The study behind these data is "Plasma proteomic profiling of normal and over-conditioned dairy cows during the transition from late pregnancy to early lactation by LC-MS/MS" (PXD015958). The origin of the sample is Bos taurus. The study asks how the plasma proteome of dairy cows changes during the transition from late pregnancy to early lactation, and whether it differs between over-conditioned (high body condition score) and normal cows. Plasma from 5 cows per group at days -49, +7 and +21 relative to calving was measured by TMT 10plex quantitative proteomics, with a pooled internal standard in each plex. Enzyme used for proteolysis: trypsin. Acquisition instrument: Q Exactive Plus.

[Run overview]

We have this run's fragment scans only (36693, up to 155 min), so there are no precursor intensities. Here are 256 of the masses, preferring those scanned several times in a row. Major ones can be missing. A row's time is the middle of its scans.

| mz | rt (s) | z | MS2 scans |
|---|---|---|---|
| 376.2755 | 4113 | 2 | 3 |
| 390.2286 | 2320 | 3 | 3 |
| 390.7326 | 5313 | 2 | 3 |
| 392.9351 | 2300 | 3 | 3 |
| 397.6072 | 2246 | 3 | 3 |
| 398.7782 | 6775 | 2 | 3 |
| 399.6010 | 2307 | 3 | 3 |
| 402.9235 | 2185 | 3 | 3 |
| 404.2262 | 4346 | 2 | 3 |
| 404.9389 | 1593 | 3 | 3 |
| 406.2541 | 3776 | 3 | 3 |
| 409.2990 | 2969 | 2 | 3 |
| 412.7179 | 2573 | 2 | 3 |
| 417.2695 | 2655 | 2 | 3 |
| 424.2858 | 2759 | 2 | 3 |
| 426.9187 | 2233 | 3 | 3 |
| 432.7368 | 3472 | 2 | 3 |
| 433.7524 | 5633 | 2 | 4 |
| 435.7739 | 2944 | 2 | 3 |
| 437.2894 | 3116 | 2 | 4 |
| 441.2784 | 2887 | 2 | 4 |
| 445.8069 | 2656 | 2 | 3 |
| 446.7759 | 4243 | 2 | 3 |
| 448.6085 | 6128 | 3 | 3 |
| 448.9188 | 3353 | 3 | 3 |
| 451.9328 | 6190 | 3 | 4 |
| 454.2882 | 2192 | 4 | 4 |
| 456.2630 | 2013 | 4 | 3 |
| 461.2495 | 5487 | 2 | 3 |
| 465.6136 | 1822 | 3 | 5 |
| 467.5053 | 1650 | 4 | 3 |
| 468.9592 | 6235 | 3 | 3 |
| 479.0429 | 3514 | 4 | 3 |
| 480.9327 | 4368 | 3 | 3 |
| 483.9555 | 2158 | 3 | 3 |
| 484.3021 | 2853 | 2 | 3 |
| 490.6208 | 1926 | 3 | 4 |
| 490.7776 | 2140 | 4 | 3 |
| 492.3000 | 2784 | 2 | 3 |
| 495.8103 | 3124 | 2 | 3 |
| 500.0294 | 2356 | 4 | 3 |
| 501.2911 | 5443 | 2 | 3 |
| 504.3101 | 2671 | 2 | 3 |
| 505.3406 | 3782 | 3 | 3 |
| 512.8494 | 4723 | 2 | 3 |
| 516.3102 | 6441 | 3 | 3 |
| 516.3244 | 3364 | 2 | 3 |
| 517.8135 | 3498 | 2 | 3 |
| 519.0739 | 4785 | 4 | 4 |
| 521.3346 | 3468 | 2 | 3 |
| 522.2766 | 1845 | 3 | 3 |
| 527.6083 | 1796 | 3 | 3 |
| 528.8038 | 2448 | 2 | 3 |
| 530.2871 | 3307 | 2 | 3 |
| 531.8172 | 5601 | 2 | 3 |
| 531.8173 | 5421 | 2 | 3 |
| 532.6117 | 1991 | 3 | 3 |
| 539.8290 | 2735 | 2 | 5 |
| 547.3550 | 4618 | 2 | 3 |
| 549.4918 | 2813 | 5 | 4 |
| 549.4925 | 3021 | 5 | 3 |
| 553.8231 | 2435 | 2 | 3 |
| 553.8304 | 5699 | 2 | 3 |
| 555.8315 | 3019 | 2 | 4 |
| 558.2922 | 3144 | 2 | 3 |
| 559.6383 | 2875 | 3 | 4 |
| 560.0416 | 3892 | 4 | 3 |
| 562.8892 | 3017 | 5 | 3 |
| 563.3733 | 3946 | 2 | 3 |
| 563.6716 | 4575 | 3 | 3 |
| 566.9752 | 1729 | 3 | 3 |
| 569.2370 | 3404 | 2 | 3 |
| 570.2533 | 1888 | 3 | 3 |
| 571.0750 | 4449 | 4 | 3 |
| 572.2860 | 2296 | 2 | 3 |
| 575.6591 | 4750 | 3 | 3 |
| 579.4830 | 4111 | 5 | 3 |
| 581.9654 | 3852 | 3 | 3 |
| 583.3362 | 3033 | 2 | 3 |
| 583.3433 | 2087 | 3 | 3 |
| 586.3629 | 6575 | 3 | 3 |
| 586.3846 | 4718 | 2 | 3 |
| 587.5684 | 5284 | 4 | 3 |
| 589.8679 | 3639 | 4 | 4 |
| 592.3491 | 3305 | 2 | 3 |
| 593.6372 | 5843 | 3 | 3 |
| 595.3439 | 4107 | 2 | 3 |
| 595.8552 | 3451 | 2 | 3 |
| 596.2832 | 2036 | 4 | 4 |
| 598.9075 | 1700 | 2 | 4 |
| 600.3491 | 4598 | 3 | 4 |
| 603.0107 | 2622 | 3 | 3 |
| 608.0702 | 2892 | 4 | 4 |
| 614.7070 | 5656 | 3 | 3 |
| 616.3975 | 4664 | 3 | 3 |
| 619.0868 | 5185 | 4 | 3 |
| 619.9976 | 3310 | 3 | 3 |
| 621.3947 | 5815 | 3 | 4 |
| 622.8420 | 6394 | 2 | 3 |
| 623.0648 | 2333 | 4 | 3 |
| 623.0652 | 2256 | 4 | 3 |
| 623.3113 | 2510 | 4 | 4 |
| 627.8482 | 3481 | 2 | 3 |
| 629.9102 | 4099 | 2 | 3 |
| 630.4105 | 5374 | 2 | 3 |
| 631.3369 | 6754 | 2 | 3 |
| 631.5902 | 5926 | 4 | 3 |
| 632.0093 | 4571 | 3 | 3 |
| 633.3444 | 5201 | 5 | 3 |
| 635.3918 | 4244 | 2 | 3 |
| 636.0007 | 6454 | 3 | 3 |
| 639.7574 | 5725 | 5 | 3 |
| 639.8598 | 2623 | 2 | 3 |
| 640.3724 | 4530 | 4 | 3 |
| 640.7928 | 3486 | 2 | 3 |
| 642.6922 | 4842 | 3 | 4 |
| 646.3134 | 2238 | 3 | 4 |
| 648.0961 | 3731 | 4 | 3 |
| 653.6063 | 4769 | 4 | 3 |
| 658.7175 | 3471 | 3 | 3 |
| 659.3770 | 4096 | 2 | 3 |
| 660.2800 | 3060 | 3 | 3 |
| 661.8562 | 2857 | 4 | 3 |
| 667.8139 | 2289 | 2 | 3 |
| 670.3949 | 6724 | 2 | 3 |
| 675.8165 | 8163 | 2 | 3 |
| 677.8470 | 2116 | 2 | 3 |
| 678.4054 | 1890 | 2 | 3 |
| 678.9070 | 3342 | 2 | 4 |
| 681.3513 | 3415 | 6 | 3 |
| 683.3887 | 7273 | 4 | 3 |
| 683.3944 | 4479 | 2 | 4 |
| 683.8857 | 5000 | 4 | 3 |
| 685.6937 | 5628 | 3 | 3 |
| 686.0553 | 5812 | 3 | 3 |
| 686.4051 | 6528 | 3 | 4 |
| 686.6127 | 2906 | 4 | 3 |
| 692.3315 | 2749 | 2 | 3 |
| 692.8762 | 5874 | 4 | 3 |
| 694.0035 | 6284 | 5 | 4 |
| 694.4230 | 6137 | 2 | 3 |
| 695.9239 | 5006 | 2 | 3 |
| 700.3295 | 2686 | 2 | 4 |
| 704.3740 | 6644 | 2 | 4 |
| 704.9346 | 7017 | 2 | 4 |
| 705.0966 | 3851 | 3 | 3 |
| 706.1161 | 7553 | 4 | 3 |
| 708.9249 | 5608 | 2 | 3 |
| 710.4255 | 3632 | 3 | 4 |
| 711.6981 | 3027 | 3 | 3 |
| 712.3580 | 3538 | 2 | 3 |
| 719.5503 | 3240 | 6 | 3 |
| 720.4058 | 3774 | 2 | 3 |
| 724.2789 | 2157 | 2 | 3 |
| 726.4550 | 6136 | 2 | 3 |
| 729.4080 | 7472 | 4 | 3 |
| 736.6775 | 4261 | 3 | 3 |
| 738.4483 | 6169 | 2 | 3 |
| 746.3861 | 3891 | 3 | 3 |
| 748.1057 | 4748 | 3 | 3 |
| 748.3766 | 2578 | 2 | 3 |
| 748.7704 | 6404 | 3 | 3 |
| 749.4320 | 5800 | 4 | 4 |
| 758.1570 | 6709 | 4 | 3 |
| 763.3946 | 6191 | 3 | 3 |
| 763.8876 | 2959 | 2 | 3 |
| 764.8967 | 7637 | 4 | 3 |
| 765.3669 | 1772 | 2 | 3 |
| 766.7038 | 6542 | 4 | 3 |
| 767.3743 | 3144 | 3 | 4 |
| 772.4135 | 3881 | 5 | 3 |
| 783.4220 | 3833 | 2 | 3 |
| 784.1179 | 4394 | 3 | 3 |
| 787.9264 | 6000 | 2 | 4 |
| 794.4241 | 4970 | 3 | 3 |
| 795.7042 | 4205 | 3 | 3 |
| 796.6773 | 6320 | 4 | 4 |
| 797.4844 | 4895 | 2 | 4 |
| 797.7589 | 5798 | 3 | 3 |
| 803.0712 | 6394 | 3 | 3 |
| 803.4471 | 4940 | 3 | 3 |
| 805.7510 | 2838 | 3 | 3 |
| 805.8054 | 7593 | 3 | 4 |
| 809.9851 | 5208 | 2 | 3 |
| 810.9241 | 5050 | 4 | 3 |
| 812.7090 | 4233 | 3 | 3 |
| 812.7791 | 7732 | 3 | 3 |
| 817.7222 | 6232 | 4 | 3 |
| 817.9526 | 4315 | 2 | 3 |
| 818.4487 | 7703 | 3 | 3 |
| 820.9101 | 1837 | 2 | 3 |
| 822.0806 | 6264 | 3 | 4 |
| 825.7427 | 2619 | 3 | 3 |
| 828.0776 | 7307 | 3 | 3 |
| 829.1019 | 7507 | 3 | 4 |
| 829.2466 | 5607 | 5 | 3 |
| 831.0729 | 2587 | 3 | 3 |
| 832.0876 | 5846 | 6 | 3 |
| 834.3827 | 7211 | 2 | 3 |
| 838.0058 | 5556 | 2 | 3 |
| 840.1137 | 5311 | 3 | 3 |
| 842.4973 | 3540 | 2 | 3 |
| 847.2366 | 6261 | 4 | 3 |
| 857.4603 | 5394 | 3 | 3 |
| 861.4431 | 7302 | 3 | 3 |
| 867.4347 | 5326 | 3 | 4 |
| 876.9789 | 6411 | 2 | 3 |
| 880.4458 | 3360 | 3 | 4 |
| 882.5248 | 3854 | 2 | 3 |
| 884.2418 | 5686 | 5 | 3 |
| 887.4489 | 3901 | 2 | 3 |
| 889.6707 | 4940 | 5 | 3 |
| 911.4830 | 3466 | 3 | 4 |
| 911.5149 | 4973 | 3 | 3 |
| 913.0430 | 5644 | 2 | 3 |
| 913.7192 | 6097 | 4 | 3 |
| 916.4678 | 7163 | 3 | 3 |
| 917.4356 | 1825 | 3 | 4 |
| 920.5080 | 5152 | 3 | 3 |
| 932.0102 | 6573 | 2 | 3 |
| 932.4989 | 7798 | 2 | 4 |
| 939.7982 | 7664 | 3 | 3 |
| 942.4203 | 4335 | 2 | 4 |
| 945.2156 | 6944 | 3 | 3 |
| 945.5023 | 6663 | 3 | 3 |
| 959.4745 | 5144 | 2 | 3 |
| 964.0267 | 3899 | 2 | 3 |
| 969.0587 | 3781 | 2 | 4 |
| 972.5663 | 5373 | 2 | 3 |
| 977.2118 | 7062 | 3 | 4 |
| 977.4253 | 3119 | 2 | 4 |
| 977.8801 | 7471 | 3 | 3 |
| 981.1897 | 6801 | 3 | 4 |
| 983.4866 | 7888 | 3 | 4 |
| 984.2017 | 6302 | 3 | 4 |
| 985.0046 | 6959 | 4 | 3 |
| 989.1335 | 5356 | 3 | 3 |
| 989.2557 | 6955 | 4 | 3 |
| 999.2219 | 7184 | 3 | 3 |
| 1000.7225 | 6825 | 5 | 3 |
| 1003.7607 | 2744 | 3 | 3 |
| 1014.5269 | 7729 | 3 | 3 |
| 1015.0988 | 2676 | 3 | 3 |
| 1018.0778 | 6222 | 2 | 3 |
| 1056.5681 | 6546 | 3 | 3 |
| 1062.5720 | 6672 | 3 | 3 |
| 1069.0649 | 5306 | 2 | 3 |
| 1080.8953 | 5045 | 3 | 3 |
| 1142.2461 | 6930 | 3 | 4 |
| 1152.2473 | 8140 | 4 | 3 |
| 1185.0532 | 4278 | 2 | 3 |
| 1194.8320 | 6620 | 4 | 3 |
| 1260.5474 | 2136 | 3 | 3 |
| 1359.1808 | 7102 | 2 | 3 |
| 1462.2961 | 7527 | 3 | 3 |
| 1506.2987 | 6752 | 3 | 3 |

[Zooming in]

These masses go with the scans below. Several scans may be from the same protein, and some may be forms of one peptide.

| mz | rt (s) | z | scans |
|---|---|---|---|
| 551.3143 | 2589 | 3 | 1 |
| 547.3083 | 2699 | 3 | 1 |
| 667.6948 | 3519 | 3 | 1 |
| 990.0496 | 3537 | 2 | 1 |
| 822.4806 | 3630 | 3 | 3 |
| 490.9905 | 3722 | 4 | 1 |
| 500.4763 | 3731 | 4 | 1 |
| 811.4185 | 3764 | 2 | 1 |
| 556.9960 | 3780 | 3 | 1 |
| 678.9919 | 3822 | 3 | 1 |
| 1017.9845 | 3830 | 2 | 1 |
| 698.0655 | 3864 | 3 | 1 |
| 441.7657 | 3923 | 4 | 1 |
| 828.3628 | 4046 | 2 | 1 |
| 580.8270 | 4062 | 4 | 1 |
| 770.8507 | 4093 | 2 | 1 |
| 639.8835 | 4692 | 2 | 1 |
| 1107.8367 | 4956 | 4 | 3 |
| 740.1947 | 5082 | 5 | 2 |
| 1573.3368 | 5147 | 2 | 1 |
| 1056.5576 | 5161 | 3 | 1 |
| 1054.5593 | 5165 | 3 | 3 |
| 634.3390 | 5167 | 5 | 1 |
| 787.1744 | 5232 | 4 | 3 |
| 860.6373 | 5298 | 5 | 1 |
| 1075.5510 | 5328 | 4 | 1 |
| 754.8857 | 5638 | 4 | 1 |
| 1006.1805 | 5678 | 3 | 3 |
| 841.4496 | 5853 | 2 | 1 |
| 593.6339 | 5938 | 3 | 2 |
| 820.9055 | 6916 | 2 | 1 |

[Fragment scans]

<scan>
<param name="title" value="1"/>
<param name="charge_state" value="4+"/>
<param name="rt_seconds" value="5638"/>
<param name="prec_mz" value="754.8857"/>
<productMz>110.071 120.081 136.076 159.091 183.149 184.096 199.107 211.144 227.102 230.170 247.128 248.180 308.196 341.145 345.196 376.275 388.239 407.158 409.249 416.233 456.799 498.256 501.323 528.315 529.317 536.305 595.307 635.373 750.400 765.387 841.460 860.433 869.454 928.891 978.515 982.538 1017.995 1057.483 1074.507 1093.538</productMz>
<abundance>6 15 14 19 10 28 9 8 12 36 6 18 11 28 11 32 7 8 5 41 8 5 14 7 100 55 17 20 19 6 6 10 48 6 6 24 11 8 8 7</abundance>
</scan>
What it could be:
1) [TMT6plex]-DAIPENLPPLTADFAEDK[Succinyl]DVC[Carbamidomethyl]K[TMT6plex] | fairly confident, 90%
From: Albumin (ALB, P02769)
Assigned peaks: 376.28 (y1), 536.31 (y2), 635.37 (y3), 750.40 (y4), 978.52 (y5), 1093.54 (y6), 1018.00 (y15++), 345.20 (b1), 416.23 (b2), 529.32 (b3), 869.45 (b6), 982.54 (b7), 388.24 (a2), 501.32 (a3), 841.46 (a6), 183.15 (IP-CO internal), 199.11 (PE-CO internal), 211.14 (IP internal), 227.10 (PE internal), 308.20 (LPP internal), 341.15 (PEN internal), 498.26 (PLTAD internal), 595.31 (PPLTAD internal), 120.08 (F immonium), 230.17 (cleaved tag)

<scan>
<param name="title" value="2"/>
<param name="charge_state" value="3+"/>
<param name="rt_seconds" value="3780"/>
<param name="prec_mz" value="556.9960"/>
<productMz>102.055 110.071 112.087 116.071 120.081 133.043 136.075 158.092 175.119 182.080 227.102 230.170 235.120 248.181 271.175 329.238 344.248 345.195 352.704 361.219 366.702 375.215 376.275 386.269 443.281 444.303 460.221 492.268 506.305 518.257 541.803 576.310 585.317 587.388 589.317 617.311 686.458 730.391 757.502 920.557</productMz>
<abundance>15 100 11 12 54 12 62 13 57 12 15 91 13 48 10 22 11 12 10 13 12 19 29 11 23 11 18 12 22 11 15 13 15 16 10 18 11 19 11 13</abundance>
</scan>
What it could be:
1) [TMT6plex]-RHPEYAVSVLLR | confident, 99%
From: Albumin (ALB, P02769)
Assigned peaks: 175.12 (y1), 587.39 (y5), 686.46 (y6), 757.50 (y7), 920.56 (y8), 386.27 (b1), 375.22 (b4++), 492.27 (b6++), 541.80 (b7++), 585.32 (b8++), 158.09 (y1-NH3), 271.18 (y2-NH3), 506.31 (b2-NH3), 366.70 (b4-NH3++), 576.31 (b8-H2O++), 227.10 (PE internal), 235.12 (HP internal), 102.06 (E immonium), 110.07 (H immonium), 112.09 (R-NH3 immonium), 136.08 (Y immonium), 230.17 (cleaved tag)

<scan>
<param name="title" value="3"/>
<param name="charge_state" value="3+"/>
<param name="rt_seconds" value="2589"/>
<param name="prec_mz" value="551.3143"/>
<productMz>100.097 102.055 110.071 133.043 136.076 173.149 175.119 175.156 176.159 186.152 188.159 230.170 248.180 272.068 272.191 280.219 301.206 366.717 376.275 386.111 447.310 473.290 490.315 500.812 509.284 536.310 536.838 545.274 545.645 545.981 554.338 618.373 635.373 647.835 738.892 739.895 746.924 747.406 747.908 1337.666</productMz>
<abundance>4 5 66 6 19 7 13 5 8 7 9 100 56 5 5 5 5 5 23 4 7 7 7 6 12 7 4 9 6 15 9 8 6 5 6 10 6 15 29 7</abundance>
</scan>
Compared with scan 1, the neutral mass is about 1364.59 Da lighter. The peaks in common include that scan's y1, y2 and y3.
What it could be:
1) [TMT6plex]-AEDK[TMT6plex]DVC[Carbamidomethyl]K[TMT6plex] | leaning, 80%
From: Albumin (ALB, P02769), if the peptide is right
Assigned peaks: 376.28 (y1), 536.31 (y2), 635.37 (y3), 554.34 (y5++), 301.21 (b1), 545.27 (b3), 509.28 (b5++), 545.65 (p-NH3+++), 102.06 (E immonium), 133.04 (C(cam) immonium), 230.17 (cleaved tag)

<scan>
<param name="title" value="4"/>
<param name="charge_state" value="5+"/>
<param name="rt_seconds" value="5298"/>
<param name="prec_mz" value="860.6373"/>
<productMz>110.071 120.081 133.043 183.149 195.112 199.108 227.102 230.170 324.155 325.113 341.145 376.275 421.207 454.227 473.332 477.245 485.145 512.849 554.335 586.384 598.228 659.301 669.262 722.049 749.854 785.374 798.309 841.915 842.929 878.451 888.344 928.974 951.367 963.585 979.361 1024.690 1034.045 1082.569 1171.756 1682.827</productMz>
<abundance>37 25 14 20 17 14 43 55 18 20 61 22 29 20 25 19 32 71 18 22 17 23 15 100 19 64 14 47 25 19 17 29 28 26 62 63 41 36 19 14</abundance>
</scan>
What it could be:
1) [TMT6plex]-SHC[Carbamidomethyl]IAEVEK[Succinyl]DAIPENLPPLTADFAEDK[TMT6plex]DVC[Carbamidomethyl]K[TMT6plex] | tentative, 40%
From: Albumin (ALB, P02769), if the peptide is right
Assigned peaks: 376.28 (y1), 554.34 (y5++), 842.93 (y10++), 878.45 (y11++), 928.97 (y12++), 1034.05 (y14++), 1082.57 (y15++), 722.05 (y15+++), 749.85 (b10++), 785.37 (b11++), 1682.83 (b12), 841.92 (b12++), 341.15 (PEN internal), 454.23 (IPEN internal), 110.07 (H immonium), 120.08 (F immonium), 133.04 (C(cam) immonium), 230.17 (cleaved tag)

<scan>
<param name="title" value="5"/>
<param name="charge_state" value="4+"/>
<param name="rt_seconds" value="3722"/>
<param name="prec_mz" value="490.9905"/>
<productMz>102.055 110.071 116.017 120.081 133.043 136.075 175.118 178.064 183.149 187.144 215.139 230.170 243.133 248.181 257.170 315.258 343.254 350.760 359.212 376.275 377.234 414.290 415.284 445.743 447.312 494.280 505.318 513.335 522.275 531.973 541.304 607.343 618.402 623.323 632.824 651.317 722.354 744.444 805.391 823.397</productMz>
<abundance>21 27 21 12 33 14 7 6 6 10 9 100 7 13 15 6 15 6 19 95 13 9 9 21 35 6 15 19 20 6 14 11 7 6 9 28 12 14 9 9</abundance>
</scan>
What it could be:
1) [TMT6plex]-EYEATLEEC[Carbamidomethyl]C[Carbamidomethyl]AK[TMT6plex] | confident, 99%
From: Albumin (ALB, P02769)
Assigned peaks: 376.28 (y1), 447.31 (y2), 607.34 (y3), 359.21 (b1), 522.28 (b2), 651.32 (b3), 722.35 (b4), 823.40 (b5), 805.39 (b5-H2O), 494.28 (a2), 623.32 (a3), 102.06 (E immonium), 133.04 (C(cam) immonium), 136.08 (Y immonium), 230.17 (cleaved tag)

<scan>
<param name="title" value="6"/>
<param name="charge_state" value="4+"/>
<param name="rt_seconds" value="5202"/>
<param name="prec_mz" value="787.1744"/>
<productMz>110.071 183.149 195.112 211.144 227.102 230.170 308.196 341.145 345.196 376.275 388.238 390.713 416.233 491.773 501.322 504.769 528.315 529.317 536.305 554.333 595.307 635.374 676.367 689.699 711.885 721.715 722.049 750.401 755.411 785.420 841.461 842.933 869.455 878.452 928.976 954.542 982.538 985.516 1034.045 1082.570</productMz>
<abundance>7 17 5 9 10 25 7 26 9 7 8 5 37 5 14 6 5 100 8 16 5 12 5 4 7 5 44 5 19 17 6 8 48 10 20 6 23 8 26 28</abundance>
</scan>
Relative to scan 1, this peptide measures about 129.15 Da heavier. Recurring here: scan 1's b2, b3, b6, b7, y1, y2, y3 and y4. Shifted by that mass, divided by the ion's charge: that scan's y15++ to 1082.57.
What it could be:
1) [TMT6plex]-DAIPENLPPLTADFAEDK[TMT6plex]DVC[Carbamidomethyl]K[TMT6plex] | confident, 99%
From: Albumin (ALB, P02769)
Assigned peaks: 376.28 (y1), 536.31 (y2), 635.37 (y3), 750.40 (y4), 554.33 (y5++), 676.37 (y7++), 711.89 (y8++), 785.42 (y9++), 842.93 (y10++), 878.45 (y11++), 928.98 (y12++), 985.52 (y13++), 1034.05 (y14++), 689.70 (y14+++), 1082.57 (y15++), 722.05 (y15+++), 345.20 (b1), 416.23 (b2), 529.32 (b3), 755.41 (b5), 869.46 (b6), 982.54 (b7), 388.24 (a2), 501.32 (a3), 841.46 (a6), 954.54 (a7), 183.15 (IP-CO internal), 195.11 (PP internal), 211.14 (IP internal), 227.10 (PE internal), 308.20 (LPP internal), 341.15 (PEN internal), 595.31 (PPLTAD internal), 230.17 (cleaved tag)

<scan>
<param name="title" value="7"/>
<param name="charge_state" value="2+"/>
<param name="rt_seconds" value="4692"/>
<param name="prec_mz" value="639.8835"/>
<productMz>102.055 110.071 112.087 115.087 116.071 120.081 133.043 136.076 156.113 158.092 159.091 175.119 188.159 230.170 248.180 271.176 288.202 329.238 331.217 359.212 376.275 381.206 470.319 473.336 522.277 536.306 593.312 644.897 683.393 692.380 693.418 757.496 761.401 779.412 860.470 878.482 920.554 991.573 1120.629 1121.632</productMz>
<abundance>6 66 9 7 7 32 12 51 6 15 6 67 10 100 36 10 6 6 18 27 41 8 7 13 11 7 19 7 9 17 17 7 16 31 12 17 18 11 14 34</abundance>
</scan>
Compared with scan 2, this peptide measures about 390.21 Da lighter. The peaks in common include scan 2's y1, y7 and y8.
What it could be:
1) [TMT6plex]-EYAVSVLLR | confident, 99%
From: Albumin (ALB, P02769)
Assigned peaks: 175.12 (y1), 288.20 (y2), 757.50 (y7), 920.55 (y8), 359.21 (b1), 522.28 (b2), 593.31 (b3), 692.38 (b4), 779.41 (b5), 878.48 (b6), 991.57 (b7), 158.09 (y1-NH3), 271.18 (y2-NH3), 761.40 (b5-H2O), 860.47 (b6-H2O), 331.22 (a1), 102.06 (E immonium), 112.09 (R-NH3 immonium), 136.08 (Y immonium), 230.17 (cleaved tag)

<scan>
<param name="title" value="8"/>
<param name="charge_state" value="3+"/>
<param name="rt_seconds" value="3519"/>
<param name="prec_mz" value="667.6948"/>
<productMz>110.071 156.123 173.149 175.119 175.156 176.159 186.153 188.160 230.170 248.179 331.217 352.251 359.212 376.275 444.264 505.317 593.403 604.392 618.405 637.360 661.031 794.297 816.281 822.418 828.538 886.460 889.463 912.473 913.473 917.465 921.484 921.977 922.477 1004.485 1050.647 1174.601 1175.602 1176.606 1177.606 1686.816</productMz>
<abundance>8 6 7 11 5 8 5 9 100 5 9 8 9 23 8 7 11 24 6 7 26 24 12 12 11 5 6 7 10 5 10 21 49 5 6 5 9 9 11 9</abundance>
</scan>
What it could be:
1) [TMT6plex]-EC[Carbamidomethyl]C[Carbamidomethyl]DK[TMT6plex]PLLEK[TMT6plex] with a sodium ion in place of a proton (+21.982 Da); the site is not settled | fairly confident, 90%
From: Albumin (ALB, P02769)
Assigned peaks: 376.28 (y1), 505.32 (y2), 618.41 (y3), 828.54 (y5), 593.40 (y6++), 359.21 (b1), 816.28 (b4), 331.22 (a1), 230.17 (cleaved tag)

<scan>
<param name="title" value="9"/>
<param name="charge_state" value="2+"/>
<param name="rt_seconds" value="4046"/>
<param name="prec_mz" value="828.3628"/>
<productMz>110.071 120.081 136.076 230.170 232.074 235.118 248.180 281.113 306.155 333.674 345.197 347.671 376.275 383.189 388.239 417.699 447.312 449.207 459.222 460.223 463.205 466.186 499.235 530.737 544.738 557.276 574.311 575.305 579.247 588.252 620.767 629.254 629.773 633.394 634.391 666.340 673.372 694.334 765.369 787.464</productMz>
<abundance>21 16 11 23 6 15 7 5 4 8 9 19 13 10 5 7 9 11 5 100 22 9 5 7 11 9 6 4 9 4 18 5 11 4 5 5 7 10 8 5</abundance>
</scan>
What it could be:
1) [TMT6plex]-DDPHAC[Carbamidomethyl]YSTVFD | confident, 99%
From: Albumin (ALB, P02769)
Assigned peaks: 281.11 (y2), 345.20 (b1), 460.22 (b2), 557.28 (b3), 694.33 (b4), 765.37 (b5), 463.21 (b6++), 544.74 (b7++), 588.25 (b8++), 579.25 (b8-H2O++), 629.77 (b9-H2O++), 666.34 (a4), 232.07 (AC[Carbamidomethyl] internal), 235.12 (PH internal), 306.16 (PHA internal), 466.19 (PHAC[Carbamidomethyl] internal), 110.07 (H immonium), 120.08 (F immonium), 136.08 (Y immonium), 230.17 (cleaved tag)

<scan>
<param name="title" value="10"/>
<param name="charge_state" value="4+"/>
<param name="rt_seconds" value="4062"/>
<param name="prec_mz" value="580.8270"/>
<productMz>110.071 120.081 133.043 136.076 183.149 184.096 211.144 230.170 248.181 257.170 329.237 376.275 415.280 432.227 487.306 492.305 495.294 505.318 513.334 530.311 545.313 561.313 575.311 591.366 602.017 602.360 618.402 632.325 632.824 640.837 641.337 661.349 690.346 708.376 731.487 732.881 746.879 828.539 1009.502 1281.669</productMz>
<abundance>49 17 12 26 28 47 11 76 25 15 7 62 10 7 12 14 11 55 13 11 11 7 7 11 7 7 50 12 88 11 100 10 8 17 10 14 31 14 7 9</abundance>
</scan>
Compared with scan 8, the neutral mass is about 319.22 Da heavier. Shared peaks include that scan's y1, y2, y3 and y5.
What it could be:
1) [TMT6plex]-LK[TMT6plex]EC[Carbamidomethyl]C[Carbamidomethyl]DK[Succinyl]PLLEK[TMT6plex] | fairly confident, 90%
From: Albumin (ALB, P02769)
Assigned peaks: 376.28 (y1), 505.32 (y2), 618.40 (y3), 731.49 (y4), 828.54 (y5), 415.28 (b3++), 495.29 (b4++), 575.31 (b5++), 632.82 (b6++), 746.88 (b7++), 487.31 (y2-H2O), 133.04 (C(cam) immonium), 230.17 (cleaved tag)

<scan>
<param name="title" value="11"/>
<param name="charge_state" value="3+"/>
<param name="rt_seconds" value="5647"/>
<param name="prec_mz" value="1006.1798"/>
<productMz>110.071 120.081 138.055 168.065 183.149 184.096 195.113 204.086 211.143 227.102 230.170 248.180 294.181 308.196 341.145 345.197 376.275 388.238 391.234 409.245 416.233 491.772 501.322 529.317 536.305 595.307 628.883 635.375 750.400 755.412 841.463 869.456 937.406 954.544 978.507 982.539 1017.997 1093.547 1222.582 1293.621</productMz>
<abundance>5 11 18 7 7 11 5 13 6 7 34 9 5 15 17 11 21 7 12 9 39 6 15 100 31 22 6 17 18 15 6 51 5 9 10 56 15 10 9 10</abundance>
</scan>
The same neutral mass as scan 1, at another charge and at about the same time. Recurring here: that scan's b7, y1, y2, y3, y4, y5, y6 and y15++.
What it could be:
1) [TMT6plex]-DAIPENLPPLTADFAEDK[Succinyl]DVC[Carbamidomethyl]K[TMT6plex] | fairly confident, 90%
From: Albumin (ALB, P02769)
Assigned peaks: 376.28 (y1), 536.31 (y2), 635.38 (y3), 750.40 (y4), 978.51 (y5), 1093.55 (y6), 1222.58 (y7), 1293.62 (y8), 1018.00 (y15++), 345.20 (b1), 416.23 (b2), 529.32 (b3), 755.41 (b5), 869.46 (b6), 982.54 (b7), 388.24 (a2), 501.32 (a3), 841.46 (a6), 954.54 (a7), 183.15 (IP-CO internal), 195.11 (PP internal), 211.14 (IP internal), 227.10 (PE internal), 308.20 (LPP internal), 341.15 (PEN internal), 409.25 (PPLT internal), 595.31 (PPLTAD internal), 120.08 (F immonium), 230.17 (cleaved tag)

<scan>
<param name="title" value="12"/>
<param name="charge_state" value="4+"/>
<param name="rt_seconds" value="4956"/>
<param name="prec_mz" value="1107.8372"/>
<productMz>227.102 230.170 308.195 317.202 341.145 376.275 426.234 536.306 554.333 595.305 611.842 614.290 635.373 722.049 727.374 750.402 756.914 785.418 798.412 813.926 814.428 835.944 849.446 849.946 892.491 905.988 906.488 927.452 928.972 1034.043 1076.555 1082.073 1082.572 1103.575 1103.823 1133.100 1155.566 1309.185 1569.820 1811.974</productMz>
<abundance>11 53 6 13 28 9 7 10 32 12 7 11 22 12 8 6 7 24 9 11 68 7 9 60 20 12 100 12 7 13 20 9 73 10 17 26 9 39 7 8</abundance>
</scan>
Against scan 6, this peptide measures about 1282.65 Da heavier. Recurring here: scan 6's y3, y4, y5++, y9++, y12++, y14++, y15++ and y15+++. Shifted by that mass: scan 6's b3 to 1811.97 (b12 here).
What it could be:
1) [TMT6plex]-SHC[Carbamidomethyl]IAEVEK[TMT6plex]DAIPENLPPLTADFAEDK[TMT6plex]DVC[Carbamidomethyl]K[TMT6plex] | confident, 99%
From: Albumin (ALB, P02769)
Assigned peaks: 376.28 (y1), 536.31 (y2), 635.37 (y3), 750.40 (y4), 554.33 (y5++), 611.84 (y6++), 1569.82 (y9), 785.42 (y9++), 928.97 (y12++), 1034.04 (y14++), 1082.57 (y15++), 722.05 (y15+++), 1309.19 (y19++), 317.20 (b1), 614.29 (b3), 727.37 (b4), 798.41 (b5), 927.45 (b6), 1155.57 (b8), 756.91 (b9++), 814.43 (b10++), 849.95 (b11++), 1811.97 (b12), 906.49 (b12++), 1076.56 (b15++), 1133.10 (b16++), 1103.58 (p-NH3++++), 227.10 (PE internal), 308.20 (LPP internal), 341.15 (PEN internal), 595.31 (PPLTAD internal), 230.17 (cleaved tag), 1103.82 (p-NH3++++ isotope)

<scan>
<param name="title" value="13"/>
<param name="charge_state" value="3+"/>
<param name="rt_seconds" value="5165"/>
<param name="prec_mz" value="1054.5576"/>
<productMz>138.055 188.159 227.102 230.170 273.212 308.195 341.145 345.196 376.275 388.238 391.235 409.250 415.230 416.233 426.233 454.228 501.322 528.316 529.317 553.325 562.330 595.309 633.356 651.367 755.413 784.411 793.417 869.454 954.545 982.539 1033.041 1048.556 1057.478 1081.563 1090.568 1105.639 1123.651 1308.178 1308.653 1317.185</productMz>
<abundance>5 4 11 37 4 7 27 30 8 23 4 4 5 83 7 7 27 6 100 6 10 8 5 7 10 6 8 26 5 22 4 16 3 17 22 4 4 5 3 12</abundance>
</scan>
What it could be: unassigned

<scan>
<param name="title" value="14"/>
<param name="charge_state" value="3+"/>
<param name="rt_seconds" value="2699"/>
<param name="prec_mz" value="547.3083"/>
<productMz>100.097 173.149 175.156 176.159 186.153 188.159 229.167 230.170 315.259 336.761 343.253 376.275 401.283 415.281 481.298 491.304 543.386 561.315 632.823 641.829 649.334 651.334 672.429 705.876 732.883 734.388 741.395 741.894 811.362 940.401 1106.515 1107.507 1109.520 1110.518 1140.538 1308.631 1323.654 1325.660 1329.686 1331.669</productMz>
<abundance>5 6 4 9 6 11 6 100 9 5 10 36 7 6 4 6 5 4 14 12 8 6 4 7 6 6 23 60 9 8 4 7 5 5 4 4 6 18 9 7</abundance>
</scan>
Relative to scan 10, this peptide measures about 680.38 Da lighter. The peaks in common include that scan's b3++, b6++ and y1.
What it could be:
1) [TMT6plex]-LK[TMT6plex]EC[Carbamidomethyl]C[Carbamidomethyl]DK[TMT6plex] | confident, 99%
From: Albumin (ALB, P02769)
Assigned peaks: 376.28 (y1), 491.30 (y2), 651.33 (y3), 811.36 (y4), 940.40 (y5), 649.33 (y6++), 343.25 (b1), 415.28 (b3++), 632.82 (b6++), 315.26 (a1), 230.17 (cleaved tag)

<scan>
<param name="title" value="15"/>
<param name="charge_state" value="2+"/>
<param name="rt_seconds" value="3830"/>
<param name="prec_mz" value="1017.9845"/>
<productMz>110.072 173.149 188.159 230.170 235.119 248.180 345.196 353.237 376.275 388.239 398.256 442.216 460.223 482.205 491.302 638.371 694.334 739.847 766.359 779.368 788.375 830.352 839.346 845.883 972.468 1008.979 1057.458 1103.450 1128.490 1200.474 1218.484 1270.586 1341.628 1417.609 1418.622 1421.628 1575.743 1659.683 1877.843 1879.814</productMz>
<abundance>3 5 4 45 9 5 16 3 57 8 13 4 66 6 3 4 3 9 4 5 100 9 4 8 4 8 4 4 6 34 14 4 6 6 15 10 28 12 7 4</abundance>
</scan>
What it could be: no confident match

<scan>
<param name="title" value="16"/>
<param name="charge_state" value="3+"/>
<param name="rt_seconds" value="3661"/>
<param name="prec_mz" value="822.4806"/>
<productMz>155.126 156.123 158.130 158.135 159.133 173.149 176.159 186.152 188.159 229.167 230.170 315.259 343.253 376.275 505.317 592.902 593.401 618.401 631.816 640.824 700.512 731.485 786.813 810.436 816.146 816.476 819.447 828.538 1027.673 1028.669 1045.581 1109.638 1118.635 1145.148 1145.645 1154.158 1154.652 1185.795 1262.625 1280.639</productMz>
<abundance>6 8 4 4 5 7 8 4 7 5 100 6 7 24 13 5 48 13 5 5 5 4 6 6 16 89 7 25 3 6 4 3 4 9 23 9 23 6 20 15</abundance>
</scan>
What it could be: none found

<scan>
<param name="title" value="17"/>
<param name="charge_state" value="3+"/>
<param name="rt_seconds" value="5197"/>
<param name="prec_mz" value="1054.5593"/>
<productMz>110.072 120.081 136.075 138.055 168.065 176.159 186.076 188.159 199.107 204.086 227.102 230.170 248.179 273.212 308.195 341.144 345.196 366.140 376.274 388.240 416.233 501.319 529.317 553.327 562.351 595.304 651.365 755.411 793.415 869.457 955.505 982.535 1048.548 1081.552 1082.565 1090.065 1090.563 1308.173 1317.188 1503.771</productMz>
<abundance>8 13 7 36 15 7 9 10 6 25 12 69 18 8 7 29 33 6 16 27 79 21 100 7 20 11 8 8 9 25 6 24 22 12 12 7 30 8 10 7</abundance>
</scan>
What it could be: no peptide assigned

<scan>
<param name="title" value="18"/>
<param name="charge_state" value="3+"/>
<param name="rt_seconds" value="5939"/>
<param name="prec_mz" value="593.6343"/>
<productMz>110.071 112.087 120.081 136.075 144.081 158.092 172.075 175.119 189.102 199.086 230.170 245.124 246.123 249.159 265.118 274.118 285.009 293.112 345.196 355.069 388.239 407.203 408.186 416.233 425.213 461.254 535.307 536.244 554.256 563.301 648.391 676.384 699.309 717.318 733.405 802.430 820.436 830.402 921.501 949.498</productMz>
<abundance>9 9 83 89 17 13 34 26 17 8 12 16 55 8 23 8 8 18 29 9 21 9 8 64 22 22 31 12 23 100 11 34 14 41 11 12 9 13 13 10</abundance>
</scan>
What it could be:
1) [TMT6plex]-DAFLGS[Dehydrated]FLYEYSR | leaning, 70%
From: Albumin (ALB, P02769), if the peptide is right
Assigned peaks: 175.12 (y1), 425.21 (y3), 554.26 (y4), 717.32 (y5), 830.40 (y6), 345.20 (b1), 416.23 (b2), 563.30 (b3), 676.38 (b4), 733.41 (b5), 802.43 (b6), 949.50 (b7), 158.09 (y1-NH3), 245.12 (y2-NH3), 407.20 (y3-H2O), 408.19 (y3-NH3), 536.24 (y4-H2O), 699.31 (y5-H2O), 388.24 (a2), 535.31 (a3), 648.39 (a4), 921.50 (a7), 265.12 (YE-CO internal), 274.12 (GS[Dehydrated]F internal), 293.11 (YE internal), 112.09 (R-NH3 immonium), 120.08 (F immonium), 136.08 (Y immonium), 230.17 (cleaved tag)

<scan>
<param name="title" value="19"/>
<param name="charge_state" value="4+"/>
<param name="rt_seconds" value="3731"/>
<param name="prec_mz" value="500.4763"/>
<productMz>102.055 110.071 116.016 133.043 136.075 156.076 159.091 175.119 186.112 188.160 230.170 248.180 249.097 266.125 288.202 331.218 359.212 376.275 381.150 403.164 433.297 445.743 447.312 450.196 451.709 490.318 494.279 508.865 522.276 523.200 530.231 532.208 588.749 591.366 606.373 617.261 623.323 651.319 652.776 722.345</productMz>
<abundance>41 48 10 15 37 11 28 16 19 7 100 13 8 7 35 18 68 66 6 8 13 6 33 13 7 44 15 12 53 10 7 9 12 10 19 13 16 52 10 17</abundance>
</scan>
Against scan 5, this peptide measures about 37.94 Da heavier. Shared peaks include that scan's b1, b2, b3, y1 and y2.
What it could be:
1) [TMT6plex]-EYEATLEEC[Carbamidomethyl]C[Carbamidomethyl]AK[TMT6plex] plus a calcium ion in place of two protons (+37.947 Da), site not determined | fairly confident, 90%
From: Albumin (ALB, P02769)
Assigned peaks: 376.28 (y1), 447.31 (y2), 532.21 (y6++), 588.75 (y7++), 359.21 (b1), 522.28 (b2), 651.32 (b3), 523.20 (y6-H2O++), 331.22 (a1), 494.28 (a2), 623.32 (a3), 102.06 (E immonium), 133.04 (C(cam) immonium), 136.08 (Y immonium), 230.17 (cleaved tag)

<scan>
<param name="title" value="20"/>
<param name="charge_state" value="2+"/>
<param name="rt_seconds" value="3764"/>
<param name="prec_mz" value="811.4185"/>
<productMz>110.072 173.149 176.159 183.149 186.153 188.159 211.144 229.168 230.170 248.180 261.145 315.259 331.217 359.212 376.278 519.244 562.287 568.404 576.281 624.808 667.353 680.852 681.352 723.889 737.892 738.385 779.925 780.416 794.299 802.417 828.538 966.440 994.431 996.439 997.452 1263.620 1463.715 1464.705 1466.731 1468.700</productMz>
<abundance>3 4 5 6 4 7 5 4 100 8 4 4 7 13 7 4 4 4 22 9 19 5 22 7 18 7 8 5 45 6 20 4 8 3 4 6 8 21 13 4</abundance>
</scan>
What it could be:
1) [TMT6plex]-EC[Carbamidomethyl]C[Carbamidomethyl]DK[TMT6plex]PLLE | confident, 99%
From: Albumin (ALB, P02769)
Assigned peaks: 261.15 (y2), 828.54 (y5), 1263.62 (y8), 359.21 (b1), 519.24 (b2), 794.30 (b4), 576.28 (b5++), 624.81 (b6++), 681.35 (b7++), 737.89 (b8++), 331.22 (a1), 802.42 (p-H2O++), 568.40 (K[TMT6plex]PL internal), 230.17 (cleaved tag)

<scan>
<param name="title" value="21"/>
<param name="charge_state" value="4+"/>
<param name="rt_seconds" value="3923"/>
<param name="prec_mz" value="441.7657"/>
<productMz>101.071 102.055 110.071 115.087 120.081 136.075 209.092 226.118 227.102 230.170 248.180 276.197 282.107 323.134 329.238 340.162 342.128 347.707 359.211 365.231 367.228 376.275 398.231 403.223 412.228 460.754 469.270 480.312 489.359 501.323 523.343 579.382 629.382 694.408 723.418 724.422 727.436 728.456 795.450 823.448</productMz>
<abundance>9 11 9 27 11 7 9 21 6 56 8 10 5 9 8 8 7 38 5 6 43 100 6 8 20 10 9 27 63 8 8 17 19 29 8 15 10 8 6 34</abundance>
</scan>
What it could be:
1) [TMT6plex]-HLVDEPQNLIK[TMT6plex] | confident, 99%
From: Albumin (ALB, P02769)
Assigned peaks: 376.28 (y1), 489.36 (y2), 367.23 (b1), 480.31 (b2), 579.38 (b3), 694.41 (b4), 347.71 (b4++), 823.45 (b5), 412.23 (b5++), 460.75 (b6++), 403.22 (b5-H2O++), 795.45 (a5), 209.09 (EP-H2O internal), 226.12 (PQ internal), 227.10 (EP internal), 340.16 (PQN internal), 342.13 (DEP internal), 101.07 (Q immonium), 102.06 (E immonium), 110.07 (H immonium), 230.17 (cleaved tag)

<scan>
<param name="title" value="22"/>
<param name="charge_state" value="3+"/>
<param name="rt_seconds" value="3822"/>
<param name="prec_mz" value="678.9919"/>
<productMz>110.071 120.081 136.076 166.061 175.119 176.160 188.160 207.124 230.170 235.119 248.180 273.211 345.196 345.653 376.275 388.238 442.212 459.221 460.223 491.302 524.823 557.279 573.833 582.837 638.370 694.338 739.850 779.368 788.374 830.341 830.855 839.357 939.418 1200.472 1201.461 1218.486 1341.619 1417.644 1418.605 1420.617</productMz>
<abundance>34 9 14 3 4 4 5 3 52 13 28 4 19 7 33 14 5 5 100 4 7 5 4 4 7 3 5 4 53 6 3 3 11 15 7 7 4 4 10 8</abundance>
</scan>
What it could be: no confident match

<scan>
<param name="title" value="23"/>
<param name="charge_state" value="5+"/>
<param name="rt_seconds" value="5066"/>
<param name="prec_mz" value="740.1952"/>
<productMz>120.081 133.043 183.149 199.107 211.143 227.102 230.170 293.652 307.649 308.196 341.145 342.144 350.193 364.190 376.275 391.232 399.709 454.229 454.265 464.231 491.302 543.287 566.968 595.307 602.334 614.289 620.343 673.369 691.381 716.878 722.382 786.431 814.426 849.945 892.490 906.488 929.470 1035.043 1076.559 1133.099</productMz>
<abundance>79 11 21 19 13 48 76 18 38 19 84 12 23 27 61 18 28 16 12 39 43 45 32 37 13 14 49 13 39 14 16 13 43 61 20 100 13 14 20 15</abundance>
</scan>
Relative to scan 12, this peptide measures about 731.38 Da lighter. Shared peaks include that scan's b3, b10++, b11++, b12++, b15++, b16++ and y1. Shifted by that mass, divided by the ion's charge: that scan's y15++ to 716.88 (y11++ here).
What it could be:
1) [TMT6plex]-SHC[Carbamidomethyl]IAEVEK[TMT6plex]DAIPENLPPLTADFAEDK[TMT6plex] | confident, 99%
From: Albumin (ALB, P02769)
Assigned peaks: 376.28 (y1), 491.30 (y2), 620.34 (y3), 691.38 (y4), 716.88 (y11++), 454.27 (b2), 614.29 (b3), 307.65 (b3++), 364.19 (b4++), 399.71 (b5++), 464.23 (b6++), 814.43 (b10++), 543.29 (b10+++), 849.95 (b11++), 566.97 (b11+++), 906.49 (b12++), 1076.56 (b15++), 1133.10 (b16++), 602.33 (y3-H2O), 673.37 (y4-H2O), 183.15 (IP-CO internal), 199.11 (PE-CO internal), 211.14 (IP internal), 227.10 (PE internal), 308.20 (LPP internal), 341.15 (PEN internal), 454.23 (IPEN internal), 595.31 (PPLTAD internal), 120.08 (F immonium), 133.04 (C(cam) immonium), 230.17 (cleaved tag)

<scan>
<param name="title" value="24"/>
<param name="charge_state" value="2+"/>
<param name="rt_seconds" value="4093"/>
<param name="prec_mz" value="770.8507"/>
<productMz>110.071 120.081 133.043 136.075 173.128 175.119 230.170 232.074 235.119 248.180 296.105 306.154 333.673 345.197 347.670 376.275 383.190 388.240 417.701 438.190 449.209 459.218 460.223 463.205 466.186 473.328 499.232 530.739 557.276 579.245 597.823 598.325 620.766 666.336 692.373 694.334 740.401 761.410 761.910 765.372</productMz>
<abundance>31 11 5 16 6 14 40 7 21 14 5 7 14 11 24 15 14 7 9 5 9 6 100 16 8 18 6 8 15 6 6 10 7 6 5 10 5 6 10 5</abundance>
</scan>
Relative to scan 9, this peptide measures about 115.02 Da lighter. Recurring here: scan 9's b1, b2, b3, b4, b5 and b6++.
What it could be:
1) [TMT6plex]-DDPHAC[Carbamidomethyl]YSTVF | confident, 99%
From: Albumin (ALB, P02769)
Assigned peaks: 345.20 (b1), 460.22 (b2), 557.28 (b3), 694.33 (b4), 765.37 (b5), 383.19 (b5++), 463.21 (b6++), 579.25 (b8-H2O++), 666.34 (a4), 232.07 (AC[Carbamidomethyl] internal), 235.12 (PH internal), 306.15 (PHA internal), 466.19 (PHAC[Carbamidomethyl] internal), 110.07 (H immonium), 120.08 (F immonium), 133.04 (C(cam) immonium), 136.08 (Y immonium), 230.17 (cleaved tag)

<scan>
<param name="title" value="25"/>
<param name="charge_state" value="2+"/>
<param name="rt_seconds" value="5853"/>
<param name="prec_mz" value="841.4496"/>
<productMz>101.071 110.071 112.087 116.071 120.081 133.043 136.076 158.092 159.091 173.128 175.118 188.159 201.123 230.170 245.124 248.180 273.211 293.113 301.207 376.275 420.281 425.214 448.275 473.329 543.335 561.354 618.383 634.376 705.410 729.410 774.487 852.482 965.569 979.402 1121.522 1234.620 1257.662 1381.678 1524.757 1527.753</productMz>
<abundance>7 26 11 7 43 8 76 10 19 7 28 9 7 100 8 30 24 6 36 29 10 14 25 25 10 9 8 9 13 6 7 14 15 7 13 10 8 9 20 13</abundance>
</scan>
What it could be:
1) [TMT6plex]-AFLGSFLYEYSR | fairly confident, 90%
From: Albumin (ALB, P02769)
Assigned peaks: 175.12 (y1), 425.21 (y3), 1121.52 (y9), 1234.62 (y10), 1381.68 (y11), 301.21 (b1), 448.28 (b2), 561.35 (b3), 618.38 (b4), 705.41 (b5), 852.48 (b6), 965.57 (b7), 1257.66 (b9), 158.09 (y1-NH3), 245.12 (y2-NH3), 273.21 (a1), 420.28 (a2), 293.11 (YE internal), 112.09 (R-NH3 immonium), 120.08 (F immonium), 136.08 (Y immonium), 230.17 (cleaved tag)

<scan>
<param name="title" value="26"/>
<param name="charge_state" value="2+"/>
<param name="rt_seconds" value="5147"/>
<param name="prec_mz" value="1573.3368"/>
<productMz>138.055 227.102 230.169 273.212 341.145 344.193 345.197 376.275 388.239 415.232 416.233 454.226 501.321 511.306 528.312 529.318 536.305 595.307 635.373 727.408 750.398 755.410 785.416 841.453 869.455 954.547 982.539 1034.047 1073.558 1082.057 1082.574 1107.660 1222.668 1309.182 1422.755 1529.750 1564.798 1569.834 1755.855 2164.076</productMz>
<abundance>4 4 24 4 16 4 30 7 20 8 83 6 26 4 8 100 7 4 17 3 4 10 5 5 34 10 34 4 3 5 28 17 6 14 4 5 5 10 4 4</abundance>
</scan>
The same neutral mass as scan 6, at another charge. Shared peaks include that scan's b6, b7, y1, y2, y3, y4, y14++ and y15++.
What it could be:
1) [TMT6plex]-DAIPENLPPLTADFAEDK[TMT6plex]DVC[Carbamidomethyl]K[TMT6plex] | confident, 99%
From: Albumin (ALB, P02769)
Assigned peaks: 376.28 (y1), 536.31 (y2), 635.37 (y3), 750.40 (y4), 1107.66 (y5), 1422.76 (y8), 1569.83 (y9), 1034.05 (y14++), 1082.57 (y15++), 1309.18 (y19++), 345.20 (b1), 416.23 (b2), 529.32 (b3), 755.41 (b5), 869.46 (b6), 982.54 (b7), 1073.56 (y15-H2O++), 511.31 (b3-H2O), 388.24 (a2), 501.32 (a3), 954.55 (a7), 227.10 (PE internal), 341.15 (PEN internal), 454.23 (IPEN internal), 595.31 (PPLTAD internal), 230.17 (cleaved tag)

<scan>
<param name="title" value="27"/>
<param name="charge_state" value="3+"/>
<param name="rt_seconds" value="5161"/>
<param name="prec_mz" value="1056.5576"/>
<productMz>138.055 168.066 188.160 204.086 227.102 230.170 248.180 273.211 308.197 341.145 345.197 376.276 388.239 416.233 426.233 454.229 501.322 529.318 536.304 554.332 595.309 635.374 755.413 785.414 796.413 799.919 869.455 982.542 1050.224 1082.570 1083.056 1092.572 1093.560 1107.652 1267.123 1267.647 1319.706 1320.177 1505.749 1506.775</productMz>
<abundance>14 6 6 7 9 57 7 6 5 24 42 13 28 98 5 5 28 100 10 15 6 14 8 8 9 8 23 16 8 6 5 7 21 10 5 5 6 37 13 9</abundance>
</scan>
Against scan 6, the neutral mass is about 21.98 Da heavier. Shared peaks include that scan's b5, b6, b7, y1, y2, y3, y5++ and y9++. Shifted by that mass, divided by the ion's charge: scan 6's y15++ to 1093.56.
What it could be:
1) [TMT6plex]-DAIPENLPPLTADFAEDK[TMT6plex]DVC[Carbamidomethyl]K[TMT6plex] plus a sodium ion in place of a proton (+21.982 Da), site not determined | fairly confident, 90%
From: Albumin (ALB, P02769)
Assigned peaks: 376.28 (y1), 536.30 (y2), 635.37 (y3), 1107.65 (y5), 554.33 (y5++), 785.41 (y9++), 1093.56 (y15++), 1320.18 (y19++), 345.20 (b1), 416.23 (b2), 529.32 (b3), 755.41 (b5), 869.46 (b6), 982.54 (b7), 388.24 (a2), 501.32 (a3), 227.10 (PE internal), 308.20 (LPP internal), 341.15 (PEN internal), 454.23 (IPEN internal), 230.17 (cleaved tag)

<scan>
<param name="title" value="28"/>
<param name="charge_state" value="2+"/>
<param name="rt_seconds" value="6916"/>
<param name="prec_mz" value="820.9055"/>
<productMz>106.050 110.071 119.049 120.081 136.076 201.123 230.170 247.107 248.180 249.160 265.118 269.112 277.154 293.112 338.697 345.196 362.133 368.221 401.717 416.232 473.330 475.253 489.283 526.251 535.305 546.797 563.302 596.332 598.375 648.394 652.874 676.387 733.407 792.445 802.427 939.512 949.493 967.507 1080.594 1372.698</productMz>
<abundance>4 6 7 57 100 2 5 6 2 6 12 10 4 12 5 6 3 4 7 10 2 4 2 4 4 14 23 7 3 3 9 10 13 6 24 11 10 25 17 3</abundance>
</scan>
What it could be:
1) [TMT6plex]-DAFLGSFLYEYS | confident, 99%
From: Albumin (ALB, P02769)
Assigned peaks: 106.05 (y1), 269.11 (y2), 345.20 (b1), 416.23 (b2), 563.30 (b3), 676.39 (b4), 733.41 (b5), 967.51 (b7), 1080.59 (b8), 1372.70 (b10), 802.43 (b6-H2O), 949.49 (b7-H2O), 535.31 (a3), 648.39 (a4), 939.51 (a7), 249.16 (LY-CO internal), 265.12 (YE-CO internal), 277.15 (LY internal), 293.11 (YE internal), 120.08 (F immonium), 136.08 (Y immonium), 230.17 (cleaved tag)

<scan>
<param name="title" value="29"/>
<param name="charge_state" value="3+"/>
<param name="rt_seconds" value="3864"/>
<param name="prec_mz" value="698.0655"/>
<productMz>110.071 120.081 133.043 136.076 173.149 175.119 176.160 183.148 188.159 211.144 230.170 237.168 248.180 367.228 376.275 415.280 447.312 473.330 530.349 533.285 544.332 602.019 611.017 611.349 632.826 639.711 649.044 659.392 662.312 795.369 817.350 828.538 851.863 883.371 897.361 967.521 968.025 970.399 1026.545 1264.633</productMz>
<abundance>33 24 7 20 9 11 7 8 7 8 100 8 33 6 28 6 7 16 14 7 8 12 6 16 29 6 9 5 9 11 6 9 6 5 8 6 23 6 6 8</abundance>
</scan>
What it could be:
1) [TMT6plex]-LK[TMT6plex]EC[Carbamidomethyl]C[Carbamidomethyl]DK[TMT6plex]PLLE | doubtful, 25%
From: Albumin (ALB, P02769), if the peptide is right
Assigned peaks: 828.54 (y5), 415.28 (b3++), 1264.63 (b6), 632.83 (b6++), 133.04 (C(cam) immonium), 230.17 (cleaved tag)

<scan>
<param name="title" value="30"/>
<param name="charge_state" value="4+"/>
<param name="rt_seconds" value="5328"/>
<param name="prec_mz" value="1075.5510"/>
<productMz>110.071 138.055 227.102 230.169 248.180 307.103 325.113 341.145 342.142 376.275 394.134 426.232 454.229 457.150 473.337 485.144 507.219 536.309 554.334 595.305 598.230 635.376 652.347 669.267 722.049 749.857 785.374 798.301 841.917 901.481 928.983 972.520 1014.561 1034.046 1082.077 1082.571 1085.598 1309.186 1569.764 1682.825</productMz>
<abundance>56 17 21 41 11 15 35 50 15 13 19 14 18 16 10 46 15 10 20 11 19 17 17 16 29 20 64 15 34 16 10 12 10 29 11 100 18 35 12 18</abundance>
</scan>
What it could be:
1) [TMT6plex]-SHC[Carbamidomethyl]IAEVEK[Succinyl]DAIPENLPPLTADFAEDK[TMT6plex]DVC[Carbamidomethyl]K[TMT6plex] | tentative, 40%
From: Albumin (ALB, P02769), if the peptide is right
Assigned peaks: 376.28 (y1), 536.31 (y2), 635.38 (y3), 554.33 (y5++), 928.98 (y12++), 1034.05 (y14++), 1082.57 (y15++), 722.05 (y15+++), 1309.19 (y19++), 749.86 (b10++), 785.37 (b11++), 1682.83 (b12), 841.92 (b12++), 227.10 (PE internal), 341.15 (PEN internal), 454.23 (IPEN internal), 595.31 (PPLTAD internal), 110.07 (H immonium), 230.17 (cleaved tag)

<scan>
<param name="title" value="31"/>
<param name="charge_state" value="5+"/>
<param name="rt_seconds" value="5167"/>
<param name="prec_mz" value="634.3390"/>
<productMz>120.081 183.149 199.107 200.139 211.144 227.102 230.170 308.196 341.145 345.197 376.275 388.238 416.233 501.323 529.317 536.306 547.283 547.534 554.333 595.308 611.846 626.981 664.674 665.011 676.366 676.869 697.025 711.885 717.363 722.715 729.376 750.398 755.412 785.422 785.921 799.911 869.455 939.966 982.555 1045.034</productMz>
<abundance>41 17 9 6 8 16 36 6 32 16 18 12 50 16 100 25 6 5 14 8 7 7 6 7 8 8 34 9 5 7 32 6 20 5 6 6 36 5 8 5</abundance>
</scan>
Same neutral mass as scan 27, in a different charge state and at about the same time. Shared peaks include that scan's b2, b3, b5, b6, y1, y2, y5++ and y9++.
What it could be:
1) [TMT6plex]-DAIPENLPPLTADFAEDK[TMT6plex]DVC[Carbamidomethyl]K[TMT6plex] and a sodium ion in place of a proton (+21.982 Da), position not fixed by the fragments | fairly confident, 90%
From: Albumin (ALB, P02769)
Assigned peaks: 376.28 (y1), 536.31 (y2), 750.40 (y4), 554.33 (y5++), 611.85 (y6++), 676.37 (y7++), 711.89 (y8++), 785.42 (y9++), 939.97 (y12++), 626.98 (y12+++), 664.67 (y13+++), 1045.03 (y14++), 697.03 (y14+++), 729.38 (y15+++), 345.20 (b1), 416.23 (b2), 529.32 (b3), 755.41 (b5), 869.46 (b6), 388.24 (a2), 501.32 (a3), 183.15 (IP-CO internal), 199.11 (PE-CO internal), 211.14 (IP internal), 227.10 (PE internal), 308.20 (LPP internal), 341.15 (PEN internal), 717.36 (EDK[TMT6plex]D internal), 120.08 (F immonium), 230.17 (cleaved tag), 665.01 (y13+++ isotope), 676.87 (y7++ isotope), 785.92 (y9++ isotope)

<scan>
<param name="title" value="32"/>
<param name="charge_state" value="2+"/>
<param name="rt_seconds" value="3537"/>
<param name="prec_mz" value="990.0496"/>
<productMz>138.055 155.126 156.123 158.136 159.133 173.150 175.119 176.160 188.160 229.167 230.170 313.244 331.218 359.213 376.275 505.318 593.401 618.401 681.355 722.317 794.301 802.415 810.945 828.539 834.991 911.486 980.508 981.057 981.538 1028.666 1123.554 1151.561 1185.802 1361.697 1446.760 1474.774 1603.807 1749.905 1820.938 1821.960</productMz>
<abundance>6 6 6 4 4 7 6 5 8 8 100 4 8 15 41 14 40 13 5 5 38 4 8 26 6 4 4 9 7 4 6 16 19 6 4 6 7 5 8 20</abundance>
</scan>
Compared with scan 8, this peptide measures about 21.98 Da lighter. Recurring here: that scan's b1, y1, y2, y3, y5 and y6++. Moved by the same mass: that scan's b4 to 794.30.
What it could be:
1) [TMT6plex]-EC[Carbamidomethyl]C[Carbamidomethyl]DK[TMT6plex]PLLEK[TMT6plex] | confident, 99%
From: Albumin (ALB, P02769)
Assigned peaks: 376.28 (y1), 505.32 (y2), 618.40 (y3), 828.54 (y5), 1185.80 (y6), 593.40 (y6++), 810.95 (y9++), 359.21 (b1), 794.30 (b4), 1151.56 (b5), 1361.70 (b7), 681.36 (b7++), 1474.77 (b8), 1603.81 (b9), 802.42 (b9++), 331.22 (a1), 981.54 (p-NH3++), 230.17 (cleaved tag)

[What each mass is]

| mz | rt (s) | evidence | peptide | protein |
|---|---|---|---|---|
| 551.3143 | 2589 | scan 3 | [TMT6plex]-AEDK[TMT6plex]DVC[Carbamidomethyl]K[TMT6plex] (uncertain) | ALB, if the peptide is right |
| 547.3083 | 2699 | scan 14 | [TMT6plex]-LK[TMT6plex]EC[Carbamidomethyl]C[Carbamidomethyl]DK[TMT6plex] | ALB |
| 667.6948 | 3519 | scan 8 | [TMT6plex]-EC[Carbamidomethyl]C[Carbamidomethyl]DK[TMT6plex]PLLEK[TMT6plex] and a sodium ion in place of a proton (+21.982 Da), position not fixed by the fragments | ALB |
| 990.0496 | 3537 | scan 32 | [TMT6plex]-EC[Carbamidomethyl]C[Carbamidomethyl]DK[TMT6plex]PLLEK[TMT6plex] | ALB |
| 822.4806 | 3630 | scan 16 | unassigned | - |
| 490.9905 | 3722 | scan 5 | [TMT6plex]-EYEATLEEC[Carbamidomethyl]C[Carbamidomethyl]AK[TMT6plex] | ALB |
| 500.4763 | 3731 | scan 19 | [TMT6plex]-EYEATLEEC[Carbamidomethyl]C[Carbamidomethyl]AK[TMT6plex] with a calcium ion in place of two protons (+37.947 Da) (unlocalised) | ALB |
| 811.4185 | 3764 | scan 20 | [TMT6plex]-EC[Carbamidomethyl]C[Carbamidomethyl]DK[TMT6plex]PLLE | ALB |
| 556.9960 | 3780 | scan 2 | [TMT6plex]-RHPEYAVSVLLR | ALB |
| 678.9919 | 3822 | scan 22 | unassigned | - |
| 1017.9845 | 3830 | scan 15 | unassigned | - |
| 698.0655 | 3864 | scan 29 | [TMT6plex]-LK[TMT6plex]EC[Carbamidomethyl]C[Carbamidomethyl]DK[TMT6plex]PLLE (only a guess) | ALB, if the peptide is right |
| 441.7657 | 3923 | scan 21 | [TMT6plex]-HLVDEPQNLIK[TMT6plex] | ALB |
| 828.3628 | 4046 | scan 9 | [TMT6plex]-DDPHAC[Carbamidomethyl]YSTVFD | ALB |
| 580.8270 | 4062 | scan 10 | [TMT6plex]-LK[TMT6plex]EC[Carbamidomethyl]C[Carbamidomethyl]DK[Succinyl]PLLEK[TMT6plex] | ALB |
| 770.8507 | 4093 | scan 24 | [TMT6plex]-DDPHAC[Carbamidomethyl]YSTVF | ALB |
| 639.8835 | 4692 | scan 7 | [TMT6plex]-EYAVSVLLR | ALB |
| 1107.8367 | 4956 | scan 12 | [TMT6plex]-SHC[Carbamidomethyl]IAEVEK[TMT6plex]DAIPENLPPLTADFAEDK[TMT6plex]DVC[Carbamidomethyl]K[TMT6plex] | ALB |
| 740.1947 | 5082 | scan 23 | [TMT6plex]-SHC[Carbamidomethyl]IAEVEK[TMT6plex]DAIPENLPPLTADFAEDK[TMT6plex] | ALB |
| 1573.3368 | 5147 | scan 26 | [TMT6plex]-DAIPENLPPLTADFAEDK[TMT6plex]DVC[Carbamidomethyl]K[TMT6plex] | ALB |
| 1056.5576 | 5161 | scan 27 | [TMT6plex]-DAIPENLPPLTADFAEDK[TMT6plex]DVC[Carbamidomethyl]K[TMT6plex] plus a sodium ion in place of a proton (+21.982 Da), site not determined | ALB |
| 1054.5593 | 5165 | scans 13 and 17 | unassigned | - |
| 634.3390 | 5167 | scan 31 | [TMT6plex]-DAIPENLPPLTADFAEDK[TMT6plex]DVC[Carbamidomethyl]K[TMT6plex] plus a sodium ion in place of a proton (+21.982 Da), site not determined | ALB |
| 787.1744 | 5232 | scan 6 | [TMT6plex]-DAIPENLPPLTADFAEDK[TMT6plex]DVC[Carbamidomethyl]K[TMT6plex] | ALB |
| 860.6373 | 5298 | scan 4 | [TMT6plex]-SHC[Carbamidomethyl]IAEVEK[Succinyl]DAIPENLPPLTADFAEDK[TMT6plex]DVC[Carbamidomethyl]K[TMT6plex] (only a guess) | ALB, if the peptide is right |
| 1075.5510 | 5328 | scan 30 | [TMT6plex]-SHC[Carbamidomethyl]IAEVEK[Succinyl]DAIPENLPPLTADFAEDK[TMT6plex]DVC[Carbamidomethyl]K[TMT6plex] (only a guess) | ALB, if the peptide is right |
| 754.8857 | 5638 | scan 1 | [TMT6plex]-DAIPENLPPLTADFAEDK[Succinyl]DVC[Carbamidomethyl]K[TMT6plex] | ALB |
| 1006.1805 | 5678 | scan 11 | [TMT6plex]-DAIPENLPPLTADFAEDK[Succinyl]DVC[Carbamidomethyl]K[TMT6plex] | ALB |
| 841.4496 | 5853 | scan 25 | [TMT6plex]-AFLGSFLYEYSR | ALB |
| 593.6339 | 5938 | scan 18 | [TMT6plex]-DAFLGS[Dehydrated]FLYEYSR (uncertain) | ALB, if the peptide is right |
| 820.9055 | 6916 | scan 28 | [TMT6plex]-DAFLGSFLYEYS | ALB |

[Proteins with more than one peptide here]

- Scans 1, 2, 5, 6, 7, 8, 9, 10, 11, 12, 14, 19, 20, 21, 23, 24, 25, 26, 27, 28, 31 and 32: 15 peptides of Albumin (ALB, P02769). These scans cover residues 298-340, 347-371, 375-398 and 402-412 of its 607 residues. Scans 3, 4, 18, 29 and 30 may belong here too.